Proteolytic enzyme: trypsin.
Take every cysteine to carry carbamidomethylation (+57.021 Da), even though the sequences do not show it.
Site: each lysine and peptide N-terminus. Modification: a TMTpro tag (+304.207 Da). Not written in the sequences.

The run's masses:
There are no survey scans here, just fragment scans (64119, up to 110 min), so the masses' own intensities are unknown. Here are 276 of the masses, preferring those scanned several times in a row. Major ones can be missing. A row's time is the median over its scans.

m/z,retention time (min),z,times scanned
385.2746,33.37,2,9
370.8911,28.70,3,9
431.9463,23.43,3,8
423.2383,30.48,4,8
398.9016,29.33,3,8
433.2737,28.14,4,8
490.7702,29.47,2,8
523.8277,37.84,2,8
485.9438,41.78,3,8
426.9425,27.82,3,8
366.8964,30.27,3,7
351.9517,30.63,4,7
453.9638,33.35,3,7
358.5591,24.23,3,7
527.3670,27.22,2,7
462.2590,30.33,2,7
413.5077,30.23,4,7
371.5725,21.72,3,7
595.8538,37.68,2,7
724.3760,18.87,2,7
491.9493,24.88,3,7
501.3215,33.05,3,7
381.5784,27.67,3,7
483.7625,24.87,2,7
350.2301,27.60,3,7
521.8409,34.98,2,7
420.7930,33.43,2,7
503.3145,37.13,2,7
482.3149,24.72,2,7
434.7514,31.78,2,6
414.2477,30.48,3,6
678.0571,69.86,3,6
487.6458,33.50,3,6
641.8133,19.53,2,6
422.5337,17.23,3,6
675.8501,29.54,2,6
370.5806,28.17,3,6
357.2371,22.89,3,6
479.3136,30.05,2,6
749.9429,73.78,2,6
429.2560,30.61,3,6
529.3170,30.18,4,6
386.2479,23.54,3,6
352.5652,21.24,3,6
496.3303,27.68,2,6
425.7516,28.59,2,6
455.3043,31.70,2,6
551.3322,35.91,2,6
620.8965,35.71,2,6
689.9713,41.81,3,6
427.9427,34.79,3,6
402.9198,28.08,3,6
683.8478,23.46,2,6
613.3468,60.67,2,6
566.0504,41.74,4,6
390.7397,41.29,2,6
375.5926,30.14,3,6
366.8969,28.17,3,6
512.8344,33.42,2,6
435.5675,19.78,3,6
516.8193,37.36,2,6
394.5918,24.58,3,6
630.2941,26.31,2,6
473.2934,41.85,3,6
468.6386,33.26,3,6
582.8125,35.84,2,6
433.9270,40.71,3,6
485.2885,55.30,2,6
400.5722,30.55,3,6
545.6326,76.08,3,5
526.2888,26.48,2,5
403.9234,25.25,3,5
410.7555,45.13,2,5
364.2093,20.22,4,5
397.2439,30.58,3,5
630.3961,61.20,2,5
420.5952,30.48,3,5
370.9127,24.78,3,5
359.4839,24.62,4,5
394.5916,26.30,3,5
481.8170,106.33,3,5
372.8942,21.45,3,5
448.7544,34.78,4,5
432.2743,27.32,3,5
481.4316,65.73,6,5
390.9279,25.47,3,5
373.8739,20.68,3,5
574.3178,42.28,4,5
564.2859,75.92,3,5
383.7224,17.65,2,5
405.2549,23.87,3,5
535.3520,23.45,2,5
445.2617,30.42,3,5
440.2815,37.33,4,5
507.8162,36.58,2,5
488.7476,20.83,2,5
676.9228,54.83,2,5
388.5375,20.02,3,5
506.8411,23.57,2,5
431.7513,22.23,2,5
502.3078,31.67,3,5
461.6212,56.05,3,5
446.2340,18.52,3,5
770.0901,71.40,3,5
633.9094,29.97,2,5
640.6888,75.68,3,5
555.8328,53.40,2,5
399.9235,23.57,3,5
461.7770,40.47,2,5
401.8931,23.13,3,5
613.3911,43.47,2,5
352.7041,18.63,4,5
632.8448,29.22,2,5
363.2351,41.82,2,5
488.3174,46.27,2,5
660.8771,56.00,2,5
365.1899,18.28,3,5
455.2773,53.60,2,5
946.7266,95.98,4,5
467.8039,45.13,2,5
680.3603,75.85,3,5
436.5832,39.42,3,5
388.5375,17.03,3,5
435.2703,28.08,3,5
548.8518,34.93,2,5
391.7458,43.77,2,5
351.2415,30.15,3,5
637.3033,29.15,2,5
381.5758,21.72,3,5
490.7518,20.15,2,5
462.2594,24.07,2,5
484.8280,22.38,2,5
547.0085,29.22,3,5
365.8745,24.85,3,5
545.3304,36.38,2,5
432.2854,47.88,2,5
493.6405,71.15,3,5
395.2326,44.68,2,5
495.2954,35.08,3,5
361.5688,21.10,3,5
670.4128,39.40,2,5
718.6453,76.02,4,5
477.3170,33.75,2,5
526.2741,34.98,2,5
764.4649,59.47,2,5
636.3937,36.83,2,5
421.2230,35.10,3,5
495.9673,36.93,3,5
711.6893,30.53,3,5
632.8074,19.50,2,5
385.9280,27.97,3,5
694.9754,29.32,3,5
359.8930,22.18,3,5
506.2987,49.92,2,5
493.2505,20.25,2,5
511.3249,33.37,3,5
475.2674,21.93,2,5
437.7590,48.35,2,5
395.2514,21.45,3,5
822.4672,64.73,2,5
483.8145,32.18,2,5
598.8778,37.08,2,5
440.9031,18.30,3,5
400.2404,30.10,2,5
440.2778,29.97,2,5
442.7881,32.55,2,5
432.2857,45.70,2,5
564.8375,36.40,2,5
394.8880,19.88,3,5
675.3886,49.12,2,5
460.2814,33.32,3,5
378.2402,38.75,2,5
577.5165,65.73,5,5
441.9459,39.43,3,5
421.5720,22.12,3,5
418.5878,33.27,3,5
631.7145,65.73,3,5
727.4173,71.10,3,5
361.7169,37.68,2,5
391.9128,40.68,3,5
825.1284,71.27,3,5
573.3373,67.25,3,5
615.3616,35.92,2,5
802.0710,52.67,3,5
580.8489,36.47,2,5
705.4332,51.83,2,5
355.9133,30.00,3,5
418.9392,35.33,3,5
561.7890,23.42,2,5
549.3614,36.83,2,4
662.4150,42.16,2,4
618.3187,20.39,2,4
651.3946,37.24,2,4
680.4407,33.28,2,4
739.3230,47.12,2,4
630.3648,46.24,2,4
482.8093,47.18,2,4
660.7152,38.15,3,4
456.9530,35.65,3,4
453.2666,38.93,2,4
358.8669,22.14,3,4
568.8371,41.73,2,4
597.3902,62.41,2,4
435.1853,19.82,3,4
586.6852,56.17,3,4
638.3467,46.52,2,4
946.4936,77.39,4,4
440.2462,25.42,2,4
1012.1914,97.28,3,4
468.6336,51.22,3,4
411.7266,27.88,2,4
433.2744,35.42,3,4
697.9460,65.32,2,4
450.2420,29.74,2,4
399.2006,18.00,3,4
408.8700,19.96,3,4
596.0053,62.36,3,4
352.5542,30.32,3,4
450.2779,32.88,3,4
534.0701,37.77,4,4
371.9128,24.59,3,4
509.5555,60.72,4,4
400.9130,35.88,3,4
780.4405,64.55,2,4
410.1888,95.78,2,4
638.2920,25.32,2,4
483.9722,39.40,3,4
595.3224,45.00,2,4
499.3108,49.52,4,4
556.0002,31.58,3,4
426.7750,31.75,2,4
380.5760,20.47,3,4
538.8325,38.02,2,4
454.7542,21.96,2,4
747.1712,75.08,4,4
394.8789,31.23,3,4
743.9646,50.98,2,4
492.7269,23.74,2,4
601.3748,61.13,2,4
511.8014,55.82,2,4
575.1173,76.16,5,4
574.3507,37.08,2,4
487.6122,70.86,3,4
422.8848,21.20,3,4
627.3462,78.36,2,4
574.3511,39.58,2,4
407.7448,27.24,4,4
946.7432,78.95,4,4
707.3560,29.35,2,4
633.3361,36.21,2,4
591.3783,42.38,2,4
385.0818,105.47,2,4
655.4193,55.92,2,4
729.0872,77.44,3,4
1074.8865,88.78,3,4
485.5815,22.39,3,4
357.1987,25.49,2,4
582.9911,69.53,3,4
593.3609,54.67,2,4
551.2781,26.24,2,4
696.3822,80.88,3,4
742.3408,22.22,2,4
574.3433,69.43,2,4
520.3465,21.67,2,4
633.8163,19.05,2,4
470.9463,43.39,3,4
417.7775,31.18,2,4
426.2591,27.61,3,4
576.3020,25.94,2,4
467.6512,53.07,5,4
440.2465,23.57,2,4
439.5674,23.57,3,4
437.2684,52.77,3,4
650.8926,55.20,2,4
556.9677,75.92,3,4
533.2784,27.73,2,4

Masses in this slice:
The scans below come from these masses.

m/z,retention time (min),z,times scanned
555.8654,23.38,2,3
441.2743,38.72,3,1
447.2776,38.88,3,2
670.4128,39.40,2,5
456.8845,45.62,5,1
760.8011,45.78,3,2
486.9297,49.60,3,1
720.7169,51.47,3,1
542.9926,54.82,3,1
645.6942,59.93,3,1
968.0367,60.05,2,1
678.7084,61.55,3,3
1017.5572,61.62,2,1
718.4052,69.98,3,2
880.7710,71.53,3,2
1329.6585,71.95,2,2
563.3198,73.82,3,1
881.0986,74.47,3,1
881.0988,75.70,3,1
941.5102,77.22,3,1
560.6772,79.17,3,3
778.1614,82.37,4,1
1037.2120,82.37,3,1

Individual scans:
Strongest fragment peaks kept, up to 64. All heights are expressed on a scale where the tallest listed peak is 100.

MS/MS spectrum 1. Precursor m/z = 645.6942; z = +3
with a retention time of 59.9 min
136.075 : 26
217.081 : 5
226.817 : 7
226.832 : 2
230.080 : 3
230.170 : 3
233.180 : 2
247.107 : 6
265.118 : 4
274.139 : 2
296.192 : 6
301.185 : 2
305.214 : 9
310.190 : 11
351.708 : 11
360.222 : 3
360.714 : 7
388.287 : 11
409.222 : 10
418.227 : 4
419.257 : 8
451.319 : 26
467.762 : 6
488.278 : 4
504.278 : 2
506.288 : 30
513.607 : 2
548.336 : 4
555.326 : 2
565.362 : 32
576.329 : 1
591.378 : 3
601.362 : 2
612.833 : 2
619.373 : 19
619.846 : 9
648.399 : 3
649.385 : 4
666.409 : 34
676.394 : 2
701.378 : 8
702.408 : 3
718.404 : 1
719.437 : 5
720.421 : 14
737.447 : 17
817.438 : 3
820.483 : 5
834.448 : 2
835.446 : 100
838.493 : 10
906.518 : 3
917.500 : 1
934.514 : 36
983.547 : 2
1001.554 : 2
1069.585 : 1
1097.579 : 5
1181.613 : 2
Assignments: 136.075 imm. Y | 217.081 int TD | 247.107 int YT-H2O | 265.118 int YT | 274.139 int TAT | 305.214 cleaved tag | 360.222 y4-H2O 2+ | 360.714 y4-NH3 2+ | 419.257 b1 | 451.319 y1 | 488.278 b2-H2O | 506.288 b2 | 548.336 y2-NH3 | 565.362 y2 | 591.378 a3 | 601.362 b3-H2O | 619.373 b3 | 648.399 y3-H2O | 649.385 y3-NH3 | 666.409 y3 | 702.408 b4-H2O | 719.437 y4-H2O | 720.421 b4 | 737.447 y4 | 817.438 b5-H2O | 820.483 y5-H2O | 835.446 b5 | 838.493 y5 | 906.518 a6 | 934.514 b6 | 983.547 y6-H2O | 1001.554 y6 | 1069.585 a7 | 1097.579 b7
Plausible peptides:
#1 NSLTDVYTATNK | 99%

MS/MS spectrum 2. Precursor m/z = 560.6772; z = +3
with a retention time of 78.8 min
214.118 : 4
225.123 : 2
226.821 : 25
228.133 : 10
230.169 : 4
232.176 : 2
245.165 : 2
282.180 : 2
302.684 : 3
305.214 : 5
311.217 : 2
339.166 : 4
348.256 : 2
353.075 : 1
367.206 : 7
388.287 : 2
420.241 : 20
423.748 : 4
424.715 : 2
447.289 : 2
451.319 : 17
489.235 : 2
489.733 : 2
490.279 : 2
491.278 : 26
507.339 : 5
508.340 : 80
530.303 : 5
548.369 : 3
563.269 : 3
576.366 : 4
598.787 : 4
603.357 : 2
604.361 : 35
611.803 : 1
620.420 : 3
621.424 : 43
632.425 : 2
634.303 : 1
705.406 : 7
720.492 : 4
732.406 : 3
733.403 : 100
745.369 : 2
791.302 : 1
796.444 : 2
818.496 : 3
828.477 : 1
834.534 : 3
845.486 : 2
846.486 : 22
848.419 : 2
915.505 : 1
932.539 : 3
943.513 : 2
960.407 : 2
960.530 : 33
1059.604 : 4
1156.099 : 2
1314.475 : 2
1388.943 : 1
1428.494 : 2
Assignments: 214.118 int NV | 228.133 int IN | 305.214 cleaved tag | 311.217 y3 2+ | 420.241 b1 | 451.319 y1 | 491.278 b2 | 508.340 y2 | 576.366 a3 | 604.361 b3 | 621.424 y3 | 705.406 a4 | 720.492 y4 | 733.403 b4 | 818.496 a5 | 828.477 b5-H2O | 834.534 y5 | 846.486 b5 | 932.539 a6 | 960.530 b6 | 1059.604 b7
Plausible peptides:
#1 N(+0.98)ALEINVLGK | 99%

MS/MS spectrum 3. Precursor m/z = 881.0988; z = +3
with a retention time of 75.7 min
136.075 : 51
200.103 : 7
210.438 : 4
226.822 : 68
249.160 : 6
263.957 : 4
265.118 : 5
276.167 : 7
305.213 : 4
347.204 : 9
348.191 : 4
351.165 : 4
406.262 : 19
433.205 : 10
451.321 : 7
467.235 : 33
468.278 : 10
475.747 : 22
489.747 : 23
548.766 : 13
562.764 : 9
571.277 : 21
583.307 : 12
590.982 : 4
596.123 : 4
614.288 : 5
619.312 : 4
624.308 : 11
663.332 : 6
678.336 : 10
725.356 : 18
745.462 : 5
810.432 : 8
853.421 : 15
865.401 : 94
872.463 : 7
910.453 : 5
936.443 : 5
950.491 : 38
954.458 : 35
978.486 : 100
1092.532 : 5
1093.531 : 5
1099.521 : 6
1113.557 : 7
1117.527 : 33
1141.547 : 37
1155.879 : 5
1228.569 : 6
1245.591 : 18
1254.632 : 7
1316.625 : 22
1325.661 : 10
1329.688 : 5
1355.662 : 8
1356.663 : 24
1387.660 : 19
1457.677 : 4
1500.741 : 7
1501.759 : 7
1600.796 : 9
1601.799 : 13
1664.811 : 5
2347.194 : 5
Assignments: 136.075 imm. Y | 200.103 int AQ | 265.118 int YT | 276.167 y2 | 305.213 cleaved tag | 347.204 y3 | 348.191 int YLA | 468.278 b1 | 583.307 b2 | 614.288 y10-H2O 2+ | 624.308 y5 | 725.356 y6 | 853.421 y7 | 865.401 b5 | 936.443 y8-H2O | 950.491 a6 | 954.458 y8 | 978.486 b6 | 1099.521 y9-H2O | 1113.557 a7 | 1117.527 y9 | 1141.547 b7 | 1228.569 y10-NH3 | 1245.591 y10 | 1254.632 b8 | 1316.625 y11 | 1325.661 b9 | 1387.660 y12 | 1500.741 y13
Plausible peptides:
#1 YDAN(-17.03)NIYLAAQYTQTYNATR | 35%
#2 YDANN(-17.03)IYLAAQYTQTYNATR | 35%

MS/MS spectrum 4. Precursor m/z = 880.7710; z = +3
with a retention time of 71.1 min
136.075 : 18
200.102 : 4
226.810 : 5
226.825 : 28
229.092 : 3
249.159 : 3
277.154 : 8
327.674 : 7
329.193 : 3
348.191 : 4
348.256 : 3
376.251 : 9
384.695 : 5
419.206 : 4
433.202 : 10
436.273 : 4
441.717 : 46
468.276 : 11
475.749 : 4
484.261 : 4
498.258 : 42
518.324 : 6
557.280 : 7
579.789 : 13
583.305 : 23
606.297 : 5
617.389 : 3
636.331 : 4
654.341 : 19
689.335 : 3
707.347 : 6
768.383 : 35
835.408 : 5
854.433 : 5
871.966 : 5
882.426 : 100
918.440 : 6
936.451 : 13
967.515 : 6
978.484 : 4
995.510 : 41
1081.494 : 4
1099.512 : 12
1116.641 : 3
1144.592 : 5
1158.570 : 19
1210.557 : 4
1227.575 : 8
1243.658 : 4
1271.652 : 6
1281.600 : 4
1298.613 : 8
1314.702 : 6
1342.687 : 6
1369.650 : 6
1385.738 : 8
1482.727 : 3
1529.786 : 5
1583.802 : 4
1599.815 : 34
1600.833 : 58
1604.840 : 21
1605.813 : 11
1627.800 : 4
Assignments: 136.075 imm. Y | 200.102 int AQ | 229.092 int NN | 249.159 int IY-CO | 277.154 int IY | 329.193 y3 | 348.191 int YLA | 468.276 b1 | 583.305 b2 | 606.297 y5 | 636.331 b3-H2O | 654.341 b3 | 689.335 y6-H2O | 707.347 y6 | 768.383 b4 | 835.408 y7 | 854.433 a5 | 882.426 b5 | 918.440 y8-H2O | 936.451 y8 | 967.515 a6 | 978.484 b6-NH3 | 995.510 b6 | 1081.494 y9-H2O | 1099.512 y9 | 1158.570 b7 | 1210.557 y10-NH3 | 1227.575 y10 | 1243.658 a8 | 1271.652 b8 | 1298.613 y11 | 1314.702 a9 | 1342.687 b9 | 1369.650 y12 | 1482.727 y13 | 1627.800 y14-H2O
Plausible peptides:
#1 YDANNIYLAAQYTQTYNAT(-18.01)R | 85%

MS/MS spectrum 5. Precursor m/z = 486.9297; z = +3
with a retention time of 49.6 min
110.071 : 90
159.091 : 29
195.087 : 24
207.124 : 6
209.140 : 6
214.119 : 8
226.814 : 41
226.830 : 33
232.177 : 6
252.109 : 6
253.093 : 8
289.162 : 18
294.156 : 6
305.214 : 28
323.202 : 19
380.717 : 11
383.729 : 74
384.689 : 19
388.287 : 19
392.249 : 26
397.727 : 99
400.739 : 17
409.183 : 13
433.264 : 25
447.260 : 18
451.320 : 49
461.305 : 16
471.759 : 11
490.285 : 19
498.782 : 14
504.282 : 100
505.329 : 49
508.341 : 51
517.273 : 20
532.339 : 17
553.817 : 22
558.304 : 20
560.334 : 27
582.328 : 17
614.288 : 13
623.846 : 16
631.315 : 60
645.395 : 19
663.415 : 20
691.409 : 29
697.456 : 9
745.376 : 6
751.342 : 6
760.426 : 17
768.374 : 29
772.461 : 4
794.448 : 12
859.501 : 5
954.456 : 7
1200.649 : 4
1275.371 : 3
Assignments: 110.071 imm. H | 159.091 imm. W | 289.162 y2 | 305.214 cleaved tag | 384.689 y6 2+ | 392.249 b1 | 471.759 b5 2+ | 505.329 b2 | 517.273 y4 | 614.288 y5-NH3 | 631.315 y5 | 663.415 a3 | 691.409 b3 | 751.342 y6-NH3 | 768.374 y6 | 954.456 y7
Plausible peptides:
#1 SLWHNVENR | 99%

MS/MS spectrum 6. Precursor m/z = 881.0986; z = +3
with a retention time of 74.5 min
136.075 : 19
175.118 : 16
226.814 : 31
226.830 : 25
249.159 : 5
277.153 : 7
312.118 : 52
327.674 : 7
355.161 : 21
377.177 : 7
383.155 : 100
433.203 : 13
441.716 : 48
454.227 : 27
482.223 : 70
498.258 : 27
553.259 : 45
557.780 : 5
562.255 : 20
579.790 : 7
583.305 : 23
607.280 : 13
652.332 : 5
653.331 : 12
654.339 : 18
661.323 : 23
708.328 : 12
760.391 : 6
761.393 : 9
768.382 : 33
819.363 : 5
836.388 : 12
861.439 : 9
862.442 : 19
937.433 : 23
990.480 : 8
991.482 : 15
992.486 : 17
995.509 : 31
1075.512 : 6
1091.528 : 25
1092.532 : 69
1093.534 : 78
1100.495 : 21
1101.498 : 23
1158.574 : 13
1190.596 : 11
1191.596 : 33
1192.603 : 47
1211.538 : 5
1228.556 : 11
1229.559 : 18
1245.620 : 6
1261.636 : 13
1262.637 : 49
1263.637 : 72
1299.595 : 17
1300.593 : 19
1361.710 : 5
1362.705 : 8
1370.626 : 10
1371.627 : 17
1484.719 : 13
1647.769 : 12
Compared with scan 4, this peptide measures about 0.98 Da heavier. Recurring here: scan 4's b2, b3, b4, b6 and b7. Shifted by that mass: that scan's y5 to 607.280, y6 to 708.328, y7 to 836.388, y8 to 937.433, y9 to 1100.495.
Assignments: 136.075 imm. Y | 175.118 y1 | 583.305 b2 | 607.280 y5 | 654.339 b3 | 708.328 y6 | 768.382 b4 | 819.363 y7-NH3 | 836.388 y7 | 937.433 y8 | 995.509 b6 | 1100.495 y9 | 1101.498 y9 isotope | 1158.574 b7 | 1211.538 y10-NH3 | 1228.556 y10 | 1299.595 y11 | 1300.593 y11 isotope | 1370.626 y12 | 1371.627 y12 isotope
Plausible peptides:
#1 YDANNIYLAAQYTQTYN(-17.03)ATR | 70%

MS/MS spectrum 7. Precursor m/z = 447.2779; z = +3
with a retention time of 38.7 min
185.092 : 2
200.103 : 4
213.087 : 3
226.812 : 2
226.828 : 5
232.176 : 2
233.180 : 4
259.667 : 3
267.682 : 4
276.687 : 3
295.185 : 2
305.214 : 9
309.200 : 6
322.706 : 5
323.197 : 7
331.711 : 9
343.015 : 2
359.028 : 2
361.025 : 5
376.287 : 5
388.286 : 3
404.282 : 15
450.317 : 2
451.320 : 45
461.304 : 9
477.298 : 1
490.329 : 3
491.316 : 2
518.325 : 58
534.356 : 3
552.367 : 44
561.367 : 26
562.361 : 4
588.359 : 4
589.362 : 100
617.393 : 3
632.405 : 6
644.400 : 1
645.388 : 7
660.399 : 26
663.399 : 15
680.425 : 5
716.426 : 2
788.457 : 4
Assignments: 200.103 int AQ | 267.682 y2-H2O 2+ | 276.687 y2 2+ | 305.214 cleaved tag | 331.711 y3-H2O 2+ | 376.287 a1 | 404.282 b1 | 451.320 y1 | 461.304 b2 | 490.329 a3 | 518.325 b3 | 534.356 y2-H2O | 552.367 y2 | 561.367 a4 | 589.362 b4 | 632.405 a5 | 660.399 b5 | 663.399 y3-NH3 | 680.425 y3 | 788.457 b6
Plausible peptides:
#1 VGGAAQTK | 99%

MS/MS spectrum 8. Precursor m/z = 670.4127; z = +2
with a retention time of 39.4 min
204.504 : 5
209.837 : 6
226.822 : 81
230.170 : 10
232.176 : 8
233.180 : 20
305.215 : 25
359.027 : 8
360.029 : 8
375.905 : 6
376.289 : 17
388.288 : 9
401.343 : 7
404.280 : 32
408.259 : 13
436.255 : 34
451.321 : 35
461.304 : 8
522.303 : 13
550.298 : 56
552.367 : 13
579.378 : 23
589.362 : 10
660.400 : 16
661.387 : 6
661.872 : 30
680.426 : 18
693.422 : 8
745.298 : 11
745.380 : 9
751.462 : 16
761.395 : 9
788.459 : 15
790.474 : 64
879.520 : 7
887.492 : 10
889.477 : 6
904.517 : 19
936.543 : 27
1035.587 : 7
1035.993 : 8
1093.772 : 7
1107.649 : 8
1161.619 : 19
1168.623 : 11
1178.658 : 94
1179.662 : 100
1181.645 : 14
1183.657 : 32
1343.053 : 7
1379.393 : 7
The same neutral mass as scan 7, in a different charge state. The peaks in common include scan 7's b1, b2, b4, b5, b6, y1, y2 and y3.
Assignments: 305.215 cleaved tag | 376.289 a1 | 404.280 b1 | 451.321 y1 | 461.304 b2 | 552.367 y2 | 589.362 b4 | 660.400 b5 | 680.426 y3 | 751.462 y4 | 788.459 b6 | 879.520 y6 | 936.543 y7
Plausible peptides:
#1 VGGAAQTK | 99%

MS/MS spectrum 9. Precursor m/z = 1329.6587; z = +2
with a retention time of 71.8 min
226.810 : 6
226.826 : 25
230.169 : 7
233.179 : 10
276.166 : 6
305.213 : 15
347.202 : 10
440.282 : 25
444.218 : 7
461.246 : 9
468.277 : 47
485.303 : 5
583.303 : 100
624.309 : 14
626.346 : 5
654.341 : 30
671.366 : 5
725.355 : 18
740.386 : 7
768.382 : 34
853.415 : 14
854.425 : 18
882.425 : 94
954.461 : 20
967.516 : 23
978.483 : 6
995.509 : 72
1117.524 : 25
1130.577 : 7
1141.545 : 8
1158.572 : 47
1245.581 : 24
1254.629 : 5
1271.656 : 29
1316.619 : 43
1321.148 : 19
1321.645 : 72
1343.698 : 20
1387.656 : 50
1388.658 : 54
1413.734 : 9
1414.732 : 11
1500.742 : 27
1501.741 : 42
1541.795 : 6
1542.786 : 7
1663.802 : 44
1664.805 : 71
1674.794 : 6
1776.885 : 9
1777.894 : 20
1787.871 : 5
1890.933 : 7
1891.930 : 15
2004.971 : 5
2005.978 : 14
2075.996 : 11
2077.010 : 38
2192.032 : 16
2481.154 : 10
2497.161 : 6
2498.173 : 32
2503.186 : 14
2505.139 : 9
Against scan 4, the neutral mass is about 18.01 Da heavier. The peaks in common include that scan's b1, b2, b3, b4, b5, b6, b7 and b8. Moved by the same mass: scan 4's y3 to 347.202, y5 to 624.309, y6 to 725.355, y7 to 853.415, y8 to 954.461.
Assignments: 276.166 y2 | 305.213 cleaved tag | 347.202 y3 | 440.282 a1 | 444.218 y4-NH3 | 461.246 y4 | 468.277 b1 | 583.303 b2 | 624.309 y5 | 626.346 a3 | 654.341 b3 | 725.355 y6 | 740.386 a4 | 768.382 b4 | 853.415 y7 | 854.425 a5 | 882.425 b5 | 954.461 y8 | 967.516 a6 | 978.483 b6-NH3 | 995.509 b6 | 1117.524 y9 | 1130.577 a7 | 1141.545 b7-NH3 | 1158.572 b7 | 1245.581 y10 | 1254.629 b8-NH3 | 1271.656 b8 | 1316.619 y11 | 1321.148 p-NH3 2+ | 1387.656 y12 | 1388.658 y12 isotope | 1413.734 b10 | 1414.732 b10 isotope | 1500.742 y13 | 1501.741 y13 isotope | 1541.795 b11 | 1542.786 b11 isotope | 1663.802 y14 | 1664.805 y14 isotope | 1776.885 y15 | 1777.894 y15 isotope | 1890.933 y16 | 1891.930 y16 isotope | 2004.971 y17 | 2075.996 y18
Plausible peptides:
#1 YDANNIYLAAQYTQTYNATR | 99%

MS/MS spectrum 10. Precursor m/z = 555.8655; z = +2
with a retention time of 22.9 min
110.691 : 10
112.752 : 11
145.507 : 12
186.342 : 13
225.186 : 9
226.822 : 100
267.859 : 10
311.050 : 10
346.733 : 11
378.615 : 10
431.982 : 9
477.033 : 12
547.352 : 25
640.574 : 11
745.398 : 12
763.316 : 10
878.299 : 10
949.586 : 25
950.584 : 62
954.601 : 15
Assignments: nothing assigned
Plausible peptides: no peptide assigned

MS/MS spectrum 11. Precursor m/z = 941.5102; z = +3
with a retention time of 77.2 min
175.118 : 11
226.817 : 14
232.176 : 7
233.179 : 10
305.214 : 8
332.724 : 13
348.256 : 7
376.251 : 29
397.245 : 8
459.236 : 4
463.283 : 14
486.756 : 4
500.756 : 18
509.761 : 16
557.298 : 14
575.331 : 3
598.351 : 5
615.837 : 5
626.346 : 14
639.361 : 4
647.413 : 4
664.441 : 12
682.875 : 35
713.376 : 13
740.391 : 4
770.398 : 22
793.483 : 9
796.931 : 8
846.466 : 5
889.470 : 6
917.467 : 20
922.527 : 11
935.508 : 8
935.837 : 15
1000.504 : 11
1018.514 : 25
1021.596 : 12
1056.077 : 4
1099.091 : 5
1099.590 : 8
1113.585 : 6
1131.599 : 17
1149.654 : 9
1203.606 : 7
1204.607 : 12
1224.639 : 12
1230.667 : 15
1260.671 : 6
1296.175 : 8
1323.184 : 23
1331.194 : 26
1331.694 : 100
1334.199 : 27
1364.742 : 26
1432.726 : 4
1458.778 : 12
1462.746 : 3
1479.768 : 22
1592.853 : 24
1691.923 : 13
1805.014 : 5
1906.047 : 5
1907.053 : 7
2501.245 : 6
Assignments: 175.118 y1 | 305.214 cleaved tag | 332.724 y3 2+ | 348.256 a1 | 376.251 b1 | 397.245 y4 2+ | 463.283 b2 | 575.331 y7 2+ | 598.351 a3 | 626.346 b3 | 639.361 y8 2+ | 647.413 y3-NH3 | 664.441 y3 | 682.875 y9 2+ | 713.376 b4 | 740.391 y10 2+ | 770.398 b5 | 793.483 y4 | 796.931 y11 2+ | 846.466 y12 2+ | 889.470 a6 | 917.467 b6 | 922.527 y5 | 935.508 p-H2O 3+ | 935.837 p-NH3 3+ | 1000.504 b7-H2O | 1018.514 b7 | 1021.596 y6 | 1099.091 y17 2+ | 1099.590 y17 2+ isotope | 1113.585 b8-H2O | 1131.599 b8 | 1149.654 y7 | 1230.667 b9 | 1364.742 y9 | 1458.778 b11 | 1462.746 y10-NH3 | 1479.768 y10 | 1592.853 y11 | 1691.923 y12 | 1805.014 y13 | 1906.047 y14 | 1907.053 y14 isotope
Plausible peptides:
#1 ASYSGFTLVLDSQQVEEGKR | 99%

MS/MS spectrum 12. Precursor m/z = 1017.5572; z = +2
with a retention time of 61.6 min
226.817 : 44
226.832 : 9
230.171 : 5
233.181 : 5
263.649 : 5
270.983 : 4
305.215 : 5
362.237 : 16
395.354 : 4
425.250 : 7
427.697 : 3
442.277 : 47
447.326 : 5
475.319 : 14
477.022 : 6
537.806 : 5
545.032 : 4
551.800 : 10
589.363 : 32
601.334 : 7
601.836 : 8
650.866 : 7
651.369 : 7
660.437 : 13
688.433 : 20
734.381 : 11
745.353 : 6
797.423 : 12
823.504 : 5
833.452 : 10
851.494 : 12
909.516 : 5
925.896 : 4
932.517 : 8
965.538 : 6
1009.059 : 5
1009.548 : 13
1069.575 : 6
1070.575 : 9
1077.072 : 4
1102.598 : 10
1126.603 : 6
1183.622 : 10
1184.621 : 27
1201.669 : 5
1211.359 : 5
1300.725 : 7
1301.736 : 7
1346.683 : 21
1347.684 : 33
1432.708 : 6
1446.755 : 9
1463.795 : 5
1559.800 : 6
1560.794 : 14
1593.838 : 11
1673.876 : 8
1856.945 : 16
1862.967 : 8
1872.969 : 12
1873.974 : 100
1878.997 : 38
Assignments: 305.215 cleaved tag | 362.237 b1 | 425.250 y4-NH3 | 442.277 y4 | 447.326 a2 | 475.319 b2 | 551.800 b8 2+ | 589.363 b3 | 601.334 b9 2+ | 601.836 b9 2+ isotope | 650.866 b10 2+ | 651.369 b10 2+ isotope | 660.437 a4 | 688.433 b4 | 734.381 y6 | 823.504 a5 | 833.452 y7 | 851.494 b5 | 932.517 y8 | 965.538 b7 | 1069.575 y9 | 1102.598 b8 | 1126.603 y10 | 1183.622 y11 | 1201.669 b9 | 1300.725 b10 | 1301.736 b10 isotope | 1346.683 y12 | 1347.684 y12 isotope | 1446.755 b11-NH3 | 1463.795 b11 | 1559.800 y14
Plausible peptides:
#1 GLNVYGGHVVYEPVAR | 99%

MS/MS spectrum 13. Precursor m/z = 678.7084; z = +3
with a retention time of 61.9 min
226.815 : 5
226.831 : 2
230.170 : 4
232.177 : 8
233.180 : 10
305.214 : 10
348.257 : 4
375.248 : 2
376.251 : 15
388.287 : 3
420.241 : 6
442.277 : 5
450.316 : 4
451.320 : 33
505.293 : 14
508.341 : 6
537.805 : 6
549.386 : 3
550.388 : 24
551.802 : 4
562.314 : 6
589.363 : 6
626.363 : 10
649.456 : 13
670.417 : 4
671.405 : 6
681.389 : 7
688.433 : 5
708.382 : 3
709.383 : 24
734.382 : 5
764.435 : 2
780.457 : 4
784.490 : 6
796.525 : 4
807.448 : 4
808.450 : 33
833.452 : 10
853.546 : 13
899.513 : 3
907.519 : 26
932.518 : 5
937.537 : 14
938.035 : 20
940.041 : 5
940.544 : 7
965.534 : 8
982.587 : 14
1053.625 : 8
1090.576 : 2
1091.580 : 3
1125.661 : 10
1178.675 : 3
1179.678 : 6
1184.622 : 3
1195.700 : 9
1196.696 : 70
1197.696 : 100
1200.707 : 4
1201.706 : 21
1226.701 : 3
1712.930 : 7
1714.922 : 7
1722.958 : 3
Same neutral mass as scan 12, in a different charge state and at about the same time. The peaks in common include scan 12's b3, b4, b7, b8 2+, y4, y6, y7 and y8.
Assignments: 305.214 cleaved tag | 442.277 y4 | 551.802 b8 2+ | 589.363 b3 | 670.417 b4-H2O | 671.405 b4-NH3 | 688.433 b4 | 734.382 y6 | 833.452 y7 | 932.518 y8 | 937.537 a7 | 965.534 b7
Plausible peptides:
#1 GLNVYGGHVVYEPVAR | 90%

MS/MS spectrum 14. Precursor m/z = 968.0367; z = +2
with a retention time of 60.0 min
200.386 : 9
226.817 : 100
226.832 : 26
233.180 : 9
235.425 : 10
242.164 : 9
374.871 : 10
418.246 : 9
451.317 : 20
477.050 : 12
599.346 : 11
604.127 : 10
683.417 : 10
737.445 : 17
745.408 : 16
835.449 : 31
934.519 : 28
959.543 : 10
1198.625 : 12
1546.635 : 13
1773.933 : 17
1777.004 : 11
The same neutral mass as scan 1, at another charge and at about the same time. The peaks in common include that scan's b5, b6, y1 and y4.
Assignments: 451.317 y1 | 737.445 y4 | 835.449 b5 | 934.519 b6 | 1198.625 b8
Plausible peptides:
#1 NSLTDVYTATNK | 90%

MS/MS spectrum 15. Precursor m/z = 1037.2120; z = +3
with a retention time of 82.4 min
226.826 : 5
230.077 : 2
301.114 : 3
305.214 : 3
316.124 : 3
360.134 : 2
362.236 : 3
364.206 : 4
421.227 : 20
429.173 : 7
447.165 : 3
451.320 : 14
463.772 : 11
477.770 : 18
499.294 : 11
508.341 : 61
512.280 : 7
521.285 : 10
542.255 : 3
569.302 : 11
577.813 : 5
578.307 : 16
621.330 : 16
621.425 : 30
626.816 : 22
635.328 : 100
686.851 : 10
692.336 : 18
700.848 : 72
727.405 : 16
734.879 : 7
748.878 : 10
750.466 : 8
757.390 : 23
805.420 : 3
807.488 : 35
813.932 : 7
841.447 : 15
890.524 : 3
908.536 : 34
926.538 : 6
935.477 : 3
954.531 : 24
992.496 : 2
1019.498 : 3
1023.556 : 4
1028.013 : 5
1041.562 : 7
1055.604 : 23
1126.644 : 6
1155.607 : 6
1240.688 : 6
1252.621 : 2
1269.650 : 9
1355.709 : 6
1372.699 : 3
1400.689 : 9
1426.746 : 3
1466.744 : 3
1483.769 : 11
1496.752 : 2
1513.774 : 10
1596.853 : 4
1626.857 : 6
Assignments: 230.077 int DN | 301.114 int ADN | 305.214 cleaved tag | 316.124 int SNN | 360.134 int NNM | 362.236 b1 | 364.206 b4 2+ | 421.227 b5 2+ | 447.165 int SNNM | 451.320 y1 | 477.770 b6 2+ | 499.294 b2 | 508.341 y2 | 512.280 b7-H2O 2+ | 521.285 b7 2+ | 569.302 b8-H2O 2+ | 578.307 b8 2+ | 621.425 y3 | 626.816 b9-NH3 2+ | 635.328 b9 2+ | 692.336 b10-NH3 2+ | 700.848 b10 2+ | 727.405 b4 | 748.878 b11-NH3 2+ | 750.466 y4 | 757.390 b11 2+ | 805.420 b12-NH3 2+ | 807.488 y5 | 813.932 b12 2+ | 841.447 b5 | 890.524 y6-H2O | 908.536 y6 | 926.538 a6 | 935.477 b15 2+ | 954.531 b6 | 992.496 b16 2+ | 1019.498 b17-NH3 2+ | 1023.556 b7-H2O | 1028.013 b17 2+ | 1041.562 b7 | 1055.604 y7 | 1126.644 y8 | 1155.607 b8 | 1240.688 y9 | 1252.621 b9-NH3 | 1269.650 b9 | 1355.709 y10 | 1372.699 a10 | 1400.689 b10 | 1426.746 y11 | 1466.744 y12-NH3 | 1483.769 y12 | 1496.752 b11-NH3 | 1513.774 b11 | 1596.853 y13 | 1626.857 b12
Plausible peptides:
#1 GHLDNISNNMLLGADNAFTGEIGK | 99%

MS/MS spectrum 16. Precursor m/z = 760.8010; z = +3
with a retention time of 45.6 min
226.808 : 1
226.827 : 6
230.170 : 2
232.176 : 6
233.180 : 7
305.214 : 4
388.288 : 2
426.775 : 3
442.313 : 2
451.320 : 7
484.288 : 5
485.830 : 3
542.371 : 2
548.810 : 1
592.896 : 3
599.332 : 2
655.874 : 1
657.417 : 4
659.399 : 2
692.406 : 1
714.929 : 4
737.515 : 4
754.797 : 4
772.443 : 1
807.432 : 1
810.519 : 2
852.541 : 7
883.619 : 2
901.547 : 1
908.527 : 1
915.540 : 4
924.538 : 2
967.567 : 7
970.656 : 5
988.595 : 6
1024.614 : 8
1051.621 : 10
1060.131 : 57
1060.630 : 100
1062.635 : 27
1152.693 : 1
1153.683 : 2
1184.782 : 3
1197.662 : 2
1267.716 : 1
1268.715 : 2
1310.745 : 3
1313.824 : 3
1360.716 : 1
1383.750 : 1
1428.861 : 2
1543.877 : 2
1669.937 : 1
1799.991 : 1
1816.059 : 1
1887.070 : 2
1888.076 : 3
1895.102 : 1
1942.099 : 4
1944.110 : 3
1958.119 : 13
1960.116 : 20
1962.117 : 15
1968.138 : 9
Assignments: 305.214 cleaved tag | 426.775 b2 2+ | 442.313 y2 2+ | 451.320 y1 | 484.288 b3 2+ | 485.830 y3 2+ | 542.371 y4 2+ | 548.810 b4 2+ | 592.896 y5 2+ | 599.332 b5 2+ | 655.874 b6 2+ | 657.417 y6 2+ | 714.929 y7 2+ | 737.515 b1 | 754.797 p-H2O 3+ | 772.443 y8 2+ | 852.541 b2 | 883.619 y2 | 915.540 b8 2+ | 967.567 b3 | 970.656 y3 | 1184.782 y5 | 1197.662 b5 | 1310.745 b6 | 1313.824 y6 | 1428.861 y7 | 1543.877 y8
Plausible peptides:
#1 KDDETLSKK | 99%

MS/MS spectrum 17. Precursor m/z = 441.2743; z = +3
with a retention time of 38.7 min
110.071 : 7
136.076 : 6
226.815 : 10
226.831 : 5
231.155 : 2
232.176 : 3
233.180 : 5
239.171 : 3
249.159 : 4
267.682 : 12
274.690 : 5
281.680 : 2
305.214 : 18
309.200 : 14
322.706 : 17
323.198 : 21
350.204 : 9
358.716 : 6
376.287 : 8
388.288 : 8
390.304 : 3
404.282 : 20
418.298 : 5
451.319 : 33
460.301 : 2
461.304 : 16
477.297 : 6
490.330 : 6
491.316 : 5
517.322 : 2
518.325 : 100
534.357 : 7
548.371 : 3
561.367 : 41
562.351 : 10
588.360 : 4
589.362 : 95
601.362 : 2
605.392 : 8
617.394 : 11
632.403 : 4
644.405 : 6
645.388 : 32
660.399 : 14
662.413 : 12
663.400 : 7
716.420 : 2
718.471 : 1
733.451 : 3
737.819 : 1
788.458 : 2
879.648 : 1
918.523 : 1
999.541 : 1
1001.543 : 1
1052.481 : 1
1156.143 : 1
Relative to scan 8, the neutral mass is about 18.01 Da lighter. The peaks in common include scan 8's b1, b2, b4, b5, b6 and y1. Shifted by that mass: scan 8's y2 to 534.357, y3 to 662.413, y4 to 733.451.
Assignments: 267.682 y2 2+ | 305.214 cleaved tag | 322.706 y3-H2O 2+ | 323.198 y3-NH3 2+ | 358.716 y4-NH3 2+ | 376.287 a1 | 404.282 b1 | 451.319 y1 | 461.304 b2 | 490.330 a3 | 518.325 b3 | 534.357 y2 | 561.367 a4 | 589.362 b4 | 632.403 a5 | 644.405 y3-H2O | 645.388 y3-NH3 | 660.399 b5 | 662.413 y3 | 716.420 y4-NH3 | 733.451 y4 | 788.458 b6
Plausible peptides:
#1 VGGAAQT(-18.01)K | 90%

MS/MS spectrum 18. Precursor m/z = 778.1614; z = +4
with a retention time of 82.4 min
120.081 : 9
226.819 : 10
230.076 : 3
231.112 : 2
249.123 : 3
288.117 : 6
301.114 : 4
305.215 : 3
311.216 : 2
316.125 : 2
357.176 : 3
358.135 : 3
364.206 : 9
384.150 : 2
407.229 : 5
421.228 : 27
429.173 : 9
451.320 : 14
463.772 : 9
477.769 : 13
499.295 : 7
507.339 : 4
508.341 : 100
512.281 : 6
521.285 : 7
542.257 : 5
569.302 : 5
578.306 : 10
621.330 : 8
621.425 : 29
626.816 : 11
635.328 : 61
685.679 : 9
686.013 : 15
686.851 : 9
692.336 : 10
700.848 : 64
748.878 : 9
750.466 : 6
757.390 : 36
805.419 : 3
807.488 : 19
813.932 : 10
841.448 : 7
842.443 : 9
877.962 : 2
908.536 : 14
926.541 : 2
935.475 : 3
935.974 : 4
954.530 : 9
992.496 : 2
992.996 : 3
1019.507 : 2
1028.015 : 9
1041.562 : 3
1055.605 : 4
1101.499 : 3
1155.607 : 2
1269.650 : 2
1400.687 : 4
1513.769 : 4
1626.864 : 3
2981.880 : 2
The same neutral mass as scan 15, in a different charge state and at about the same time. The peaks in common include scan 15's b17 2+, y1, y2, y3, y4, y5, y6 and y7.
Assignments: 120.081 imm. F | 230.076 int DN | 231.112 int FT-H2O | 249.123 int FT | 288.117 int TGE | 301.114 int ADN | 305.215 cleaved tag | 311.216 y3 2+ | 316.125 int SNN | 357.176 int LGAD | 358.135 int GADN | 364.206 b4 2+ | 421.228 b5 2+ | 451.320 y1 | 477.769 b6 2+ | 499.295 b2 | 508.341 y2 | 512.281 b7-H2O 2+ | 521.285 b7 2+ | 569.302 b8-H2O 2+ | 578.306 b8 2+ | 621.425 y3 | 626.816 b9-NH3 2+ | 635.328 b9 2+ | 692.336 b10-NH3 2+ | 700.848 b10 2+ | 748.878 b11-NH3 2+ | 750.466 y4 | 757.390 b11 2+ | 805.419 b12-NH3 2+ | 807.488 y5 | 813.932 b12 2+ | 841.448 b5 | 842.443 b13 2+ | 877.962 b14 2+ | 908.536 y6 | 926.541 a6 | 935.475 b15 2+ | 935.974 b15 2+ isotope | 954.530 b6 | 992.496 b16 2+ | 992.996 b16 2+ isotope | 1019.507 b17-NH3 2+ | 1028.015 b17 2+ | 1041.562 b7 | 1055.605 y7 | 1155.607 b8 | 1269.650 b9 | 1400.687 b10 | 1513.769 b11 | 1626.864 b12
Plausible peptides:
#1 GHLDNISNNMLLGADNAFTGEIGK | 99%

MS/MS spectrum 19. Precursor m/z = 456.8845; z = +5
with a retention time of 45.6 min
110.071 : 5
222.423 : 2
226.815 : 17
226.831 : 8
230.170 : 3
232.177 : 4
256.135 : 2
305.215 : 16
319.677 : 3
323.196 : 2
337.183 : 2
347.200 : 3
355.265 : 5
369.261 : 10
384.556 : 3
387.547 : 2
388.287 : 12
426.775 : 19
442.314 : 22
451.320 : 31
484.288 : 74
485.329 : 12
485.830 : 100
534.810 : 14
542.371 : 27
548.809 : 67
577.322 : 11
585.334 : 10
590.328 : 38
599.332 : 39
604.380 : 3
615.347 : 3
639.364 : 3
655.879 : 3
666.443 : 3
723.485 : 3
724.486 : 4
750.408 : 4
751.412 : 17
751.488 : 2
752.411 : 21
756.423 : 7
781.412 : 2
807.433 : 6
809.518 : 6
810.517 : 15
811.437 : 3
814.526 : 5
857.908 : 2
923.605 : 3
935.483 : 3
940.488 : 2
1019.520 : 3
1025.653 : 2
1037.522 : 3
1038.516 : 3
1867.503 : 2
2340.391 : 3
The same neutral mass as scan 16, at another charge and at about the same time. Shared peaks include scan 16's b3 2+, b4 2+, b5 2+, b6 2+, y1, y2 2+, y3 2+ and y4 2+.
Assignments: 305.215 cleaved tag | 369.261 b1 2+ | 426.775 b2 2+ | 442.314 y2 2+ | 451.320 y1 | 484.288 b3 2+ | 485.830 y3 2+ | 542.371 y4 2+ | 548.809 b4 2+ | 590.328 b5-H2O 2+ | 599.332 b5 2+ | 655.879 b6 2+
Plausible peptides:
#1 KDDETLSKK | 99%

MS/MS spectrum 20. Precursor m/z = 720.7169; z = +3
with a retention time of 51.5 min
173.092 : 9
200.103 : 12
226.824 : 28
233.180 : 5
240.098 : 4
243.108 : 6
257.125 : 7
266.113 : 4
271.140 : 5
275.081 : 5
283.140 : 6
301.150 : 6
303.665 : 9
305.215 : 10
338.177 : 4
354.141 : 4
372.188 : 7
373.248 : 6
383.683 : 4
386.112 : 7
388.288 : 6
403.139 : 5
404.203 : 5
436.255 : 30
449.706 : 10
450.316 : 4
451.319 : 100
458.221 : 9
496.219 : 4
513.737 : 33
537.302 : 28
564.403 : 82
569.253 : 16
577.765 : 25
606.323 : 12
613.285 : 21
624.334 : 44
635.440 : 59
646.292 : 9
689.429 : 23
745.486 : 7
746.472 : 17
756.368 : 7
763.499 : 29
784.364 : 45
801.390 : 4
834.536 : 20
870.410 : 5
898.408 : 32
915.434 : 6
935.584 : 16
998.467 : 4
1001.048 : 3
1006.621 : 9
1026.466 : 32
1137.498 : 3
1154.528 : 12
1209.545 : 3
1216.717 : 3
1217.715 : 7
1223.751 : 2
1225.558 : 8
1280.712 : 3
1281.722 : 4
Assignments: 173.092 int AT | 200.103 int QA | 243.108 int NQ | 257.125 int QQ | 271.140 int AQA | 275.081 int CN | 283.140 int QAT-H2O | 301.150 int QAT | 305.215 cleaved tag | 372.188 int QATA | 403.139 int CNQ | 436.255 b1 | 451.319 y1 | 537.302 b2 | 564.403 y2 | 606.323 b3-H2O | 624.334 b3 | 635.440 y3 | 745.486 y4-H2O | 746.472 y4-NH3 | 756.368 a4 | 763.499 y4 | 784.364 b4 | 834.536 y5 | 870.410 a5 | 898.408 b5 | 935.584 y6 | 998.467 a6 | 1006.621 y7 | 1026.466 b6 | 1137.498 b7-NH3 | 1154.528 b7 | 1225.558 b8
Plausible peptides:
#1 MTSCNQQATAQALK | 99%

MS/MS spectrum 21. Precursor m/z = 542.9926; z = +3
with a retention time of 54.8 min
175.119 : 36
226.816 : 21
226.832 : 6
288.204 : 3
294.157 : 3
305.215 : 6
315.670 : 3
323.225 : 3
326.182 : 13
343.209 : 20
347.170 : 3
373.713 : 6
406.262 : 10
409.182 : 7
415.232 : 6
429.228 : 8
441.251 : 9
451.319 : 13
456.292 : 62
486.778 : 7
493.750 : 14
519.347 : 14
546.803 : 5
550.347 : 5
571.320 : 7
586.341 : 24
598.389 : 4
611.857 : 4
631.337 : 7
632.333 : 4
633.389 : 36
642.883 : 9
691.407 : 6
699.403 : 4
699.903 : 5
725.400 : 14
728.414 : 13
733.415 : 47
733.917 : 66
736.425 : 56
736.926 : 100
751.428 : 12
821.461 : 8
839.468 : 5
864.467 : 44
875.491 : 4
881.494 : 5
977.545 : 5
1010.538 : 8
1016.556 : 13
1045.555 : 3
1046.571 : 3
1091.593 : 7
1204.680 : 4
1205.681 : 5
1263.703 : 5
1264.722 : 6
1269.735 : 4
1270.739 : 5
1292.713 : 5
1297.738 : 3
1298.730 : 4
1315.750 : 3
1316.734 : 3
Assignments: 175.119 y1 | 305.215 cleaved tag | 326.182 y3-NH3 | 343.209 y3 | 406.262 b1 | 441.251 y8 2+ | 456.292 y4 | 519.347 b2 | 571.320 y5 | 586.341 b8 2+ | 633.389 b3 | 642.883 b9 2+ | 691.407 b10 2+ | 864.467 y8-NH3 | 881.494 y8 | 977.545 y9-NH3 | 1091.593 y10-NH3 | 1204.680 y11-NH3 | 1205.681 y11-NH3 isotope
Plausible peptides:
#1 TLNLPGRDIPAR | 99%

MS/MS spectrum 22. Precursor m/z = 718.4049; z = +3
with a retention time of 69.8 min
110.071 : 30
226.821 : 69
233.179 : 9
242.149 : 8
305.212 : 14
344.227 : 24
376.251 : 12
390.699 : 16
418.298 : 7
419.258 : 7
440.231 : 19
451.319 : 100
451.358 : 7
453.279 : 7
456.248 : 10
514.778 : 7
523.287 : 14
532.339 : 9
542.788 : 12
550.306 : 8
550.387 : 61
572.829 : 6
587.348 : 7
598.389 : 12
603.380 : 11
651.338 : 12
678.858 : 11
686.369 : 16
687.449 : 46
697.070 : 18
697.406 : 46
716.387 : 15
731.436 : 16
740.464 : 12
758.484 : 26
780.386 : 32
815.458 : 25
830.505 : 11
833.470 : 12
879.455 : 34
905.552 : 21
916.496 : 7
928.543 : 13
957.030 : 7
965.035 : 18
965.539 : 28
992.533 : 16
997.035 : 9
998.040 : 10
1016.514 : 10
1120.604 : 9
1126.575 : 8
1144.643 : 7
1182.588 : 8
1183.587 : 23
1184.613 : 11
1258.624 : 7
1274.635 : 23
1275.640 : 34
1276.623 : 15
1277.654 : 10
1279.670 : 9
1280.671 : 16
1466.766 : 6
Assignments: 110.071 imm. H | 242.149 int LQ | 305.212 cleaved tag | 344.227 y3 2+ | 376.251 b1 | 451.319 y1 | 453.279 y5 2+ | 523.287 b2 | 550.387 y2 | 572.829 y7-NH3 2+ | 587.348 b3-CH4SO | 651.338 b3 | 687.449 y3 | 697.070 p-CH4SO 3+ | 716.387 b4-CH4SO | 758.484 y4 | 780.386 b4 | 815.458 b5-CH4SO | 879.455 b5 | 905.552 y5 | 928.543 b6-CH4SO | 992.533 b6 | 1120.604 b7 | 1144.643 y7-NH3 | 1466.766 b10
Plausible peptides:
#1 AM(+15.99)QEVLQQFAHVK | 99%

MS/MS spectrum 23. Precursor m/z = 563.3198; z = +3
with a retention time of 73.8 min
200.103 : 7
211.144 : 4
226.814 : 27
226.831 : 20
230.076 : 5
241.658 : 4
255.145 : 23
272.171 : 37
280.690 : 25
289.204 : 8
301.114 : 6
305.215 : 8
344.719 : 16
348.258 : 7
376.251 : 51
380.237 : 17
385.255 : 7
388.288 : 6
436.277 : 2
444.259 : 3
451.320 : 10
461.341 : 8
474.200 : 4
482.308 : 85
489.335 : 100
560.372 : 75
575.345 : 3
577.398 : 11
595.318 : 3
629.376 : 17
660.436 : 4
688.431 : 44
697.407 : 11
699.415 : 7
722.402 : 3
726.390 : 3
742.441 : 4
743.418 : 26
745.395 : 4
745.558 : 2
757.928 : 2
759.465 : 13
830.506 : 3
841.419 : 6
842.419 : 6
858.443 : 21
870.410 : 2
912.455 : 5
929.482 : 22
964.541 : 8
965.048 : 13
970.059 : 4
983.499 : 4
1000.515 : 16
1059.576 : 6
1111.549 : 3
Assignments: 200.103 int AQ | 211.144 int PI | 230.076 int DN | 241.658 y4 2+ | 255.145 y2-NH3 | 272.171 y2 | 301.114 int ADN | 305.215 cleaved tag | 348.258 a1 | 376.251 b1 | 385.255 y3 | 461.341 a2 | 474.200 int DNFP | 482.308 y4 | 489.335 b2 | 560.372 b3 | 629.376 y5 | 660.436 a4 | 688.431 b4 | 726.390 y6-NH3 | 742.441 b5-NH3 | 743.418 y6 | 759.465 b5 | 830.506 b6 | 841.419 y7-NH3 | 842.419 y7-NH3 isotope | 858.443 y7 | 912.455 y8-NH3 | 929.482 y8 | 983.499 y9-NH3 | 1000.515 y9 | 1059.576 b8 | 1111.549 y10-NH3
Plausible peptides:
#1 AIAQAADNFPIPR | 99%

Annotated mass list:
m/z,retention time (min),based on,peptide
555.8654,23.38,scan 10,unknown
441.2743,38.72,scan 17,VGGAAQT(-18.01)K
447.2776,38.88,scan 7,VGGAAQTK
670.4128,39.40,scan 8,VGGAAQTK
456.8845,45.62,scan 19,KDDETLSKK
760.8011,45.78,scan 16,KDDETLSKK
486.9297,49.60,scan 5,SLWHNVENR
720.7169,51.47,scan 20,MTSCNQQATAQALK
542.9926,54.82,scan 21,TLNLPGRDIPAR
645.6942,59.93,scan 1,NSLTDVYTATNK
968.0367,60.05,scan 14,NSLTDVYTATNK
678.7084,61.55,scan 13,GLNVYGGHVVYEPVAR
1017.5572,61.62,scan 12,GLNVYGGHVVYEPVAR
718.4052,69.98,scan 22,AM(+15.99)QEVLQQFAHVK
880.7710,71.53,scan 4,YDANNIYLAAQYTQTYNAT(-18.01)R
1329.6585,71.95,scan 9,YDANNIYLAAQYTQTYNATR
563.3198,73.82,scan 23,AIAQAADNFPIPR
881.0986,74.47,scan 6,YDANNIYLAAQYTQTYN(-17.03)ATR (uncertain)
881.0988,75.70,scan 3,YDAN(-17.03)NIYLAAQYTQTYNATR (only a guess)
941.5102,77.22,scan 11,ASYSGFTLVLDSQQVEEGKR
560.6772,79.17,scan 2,N(+0.98)ALEINVLGK
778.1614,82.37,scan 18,GHLDNISNNMLLGADNAFTGEIGK
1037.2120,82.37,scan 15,GHLDNISNNMLLGADNAFTGEIGK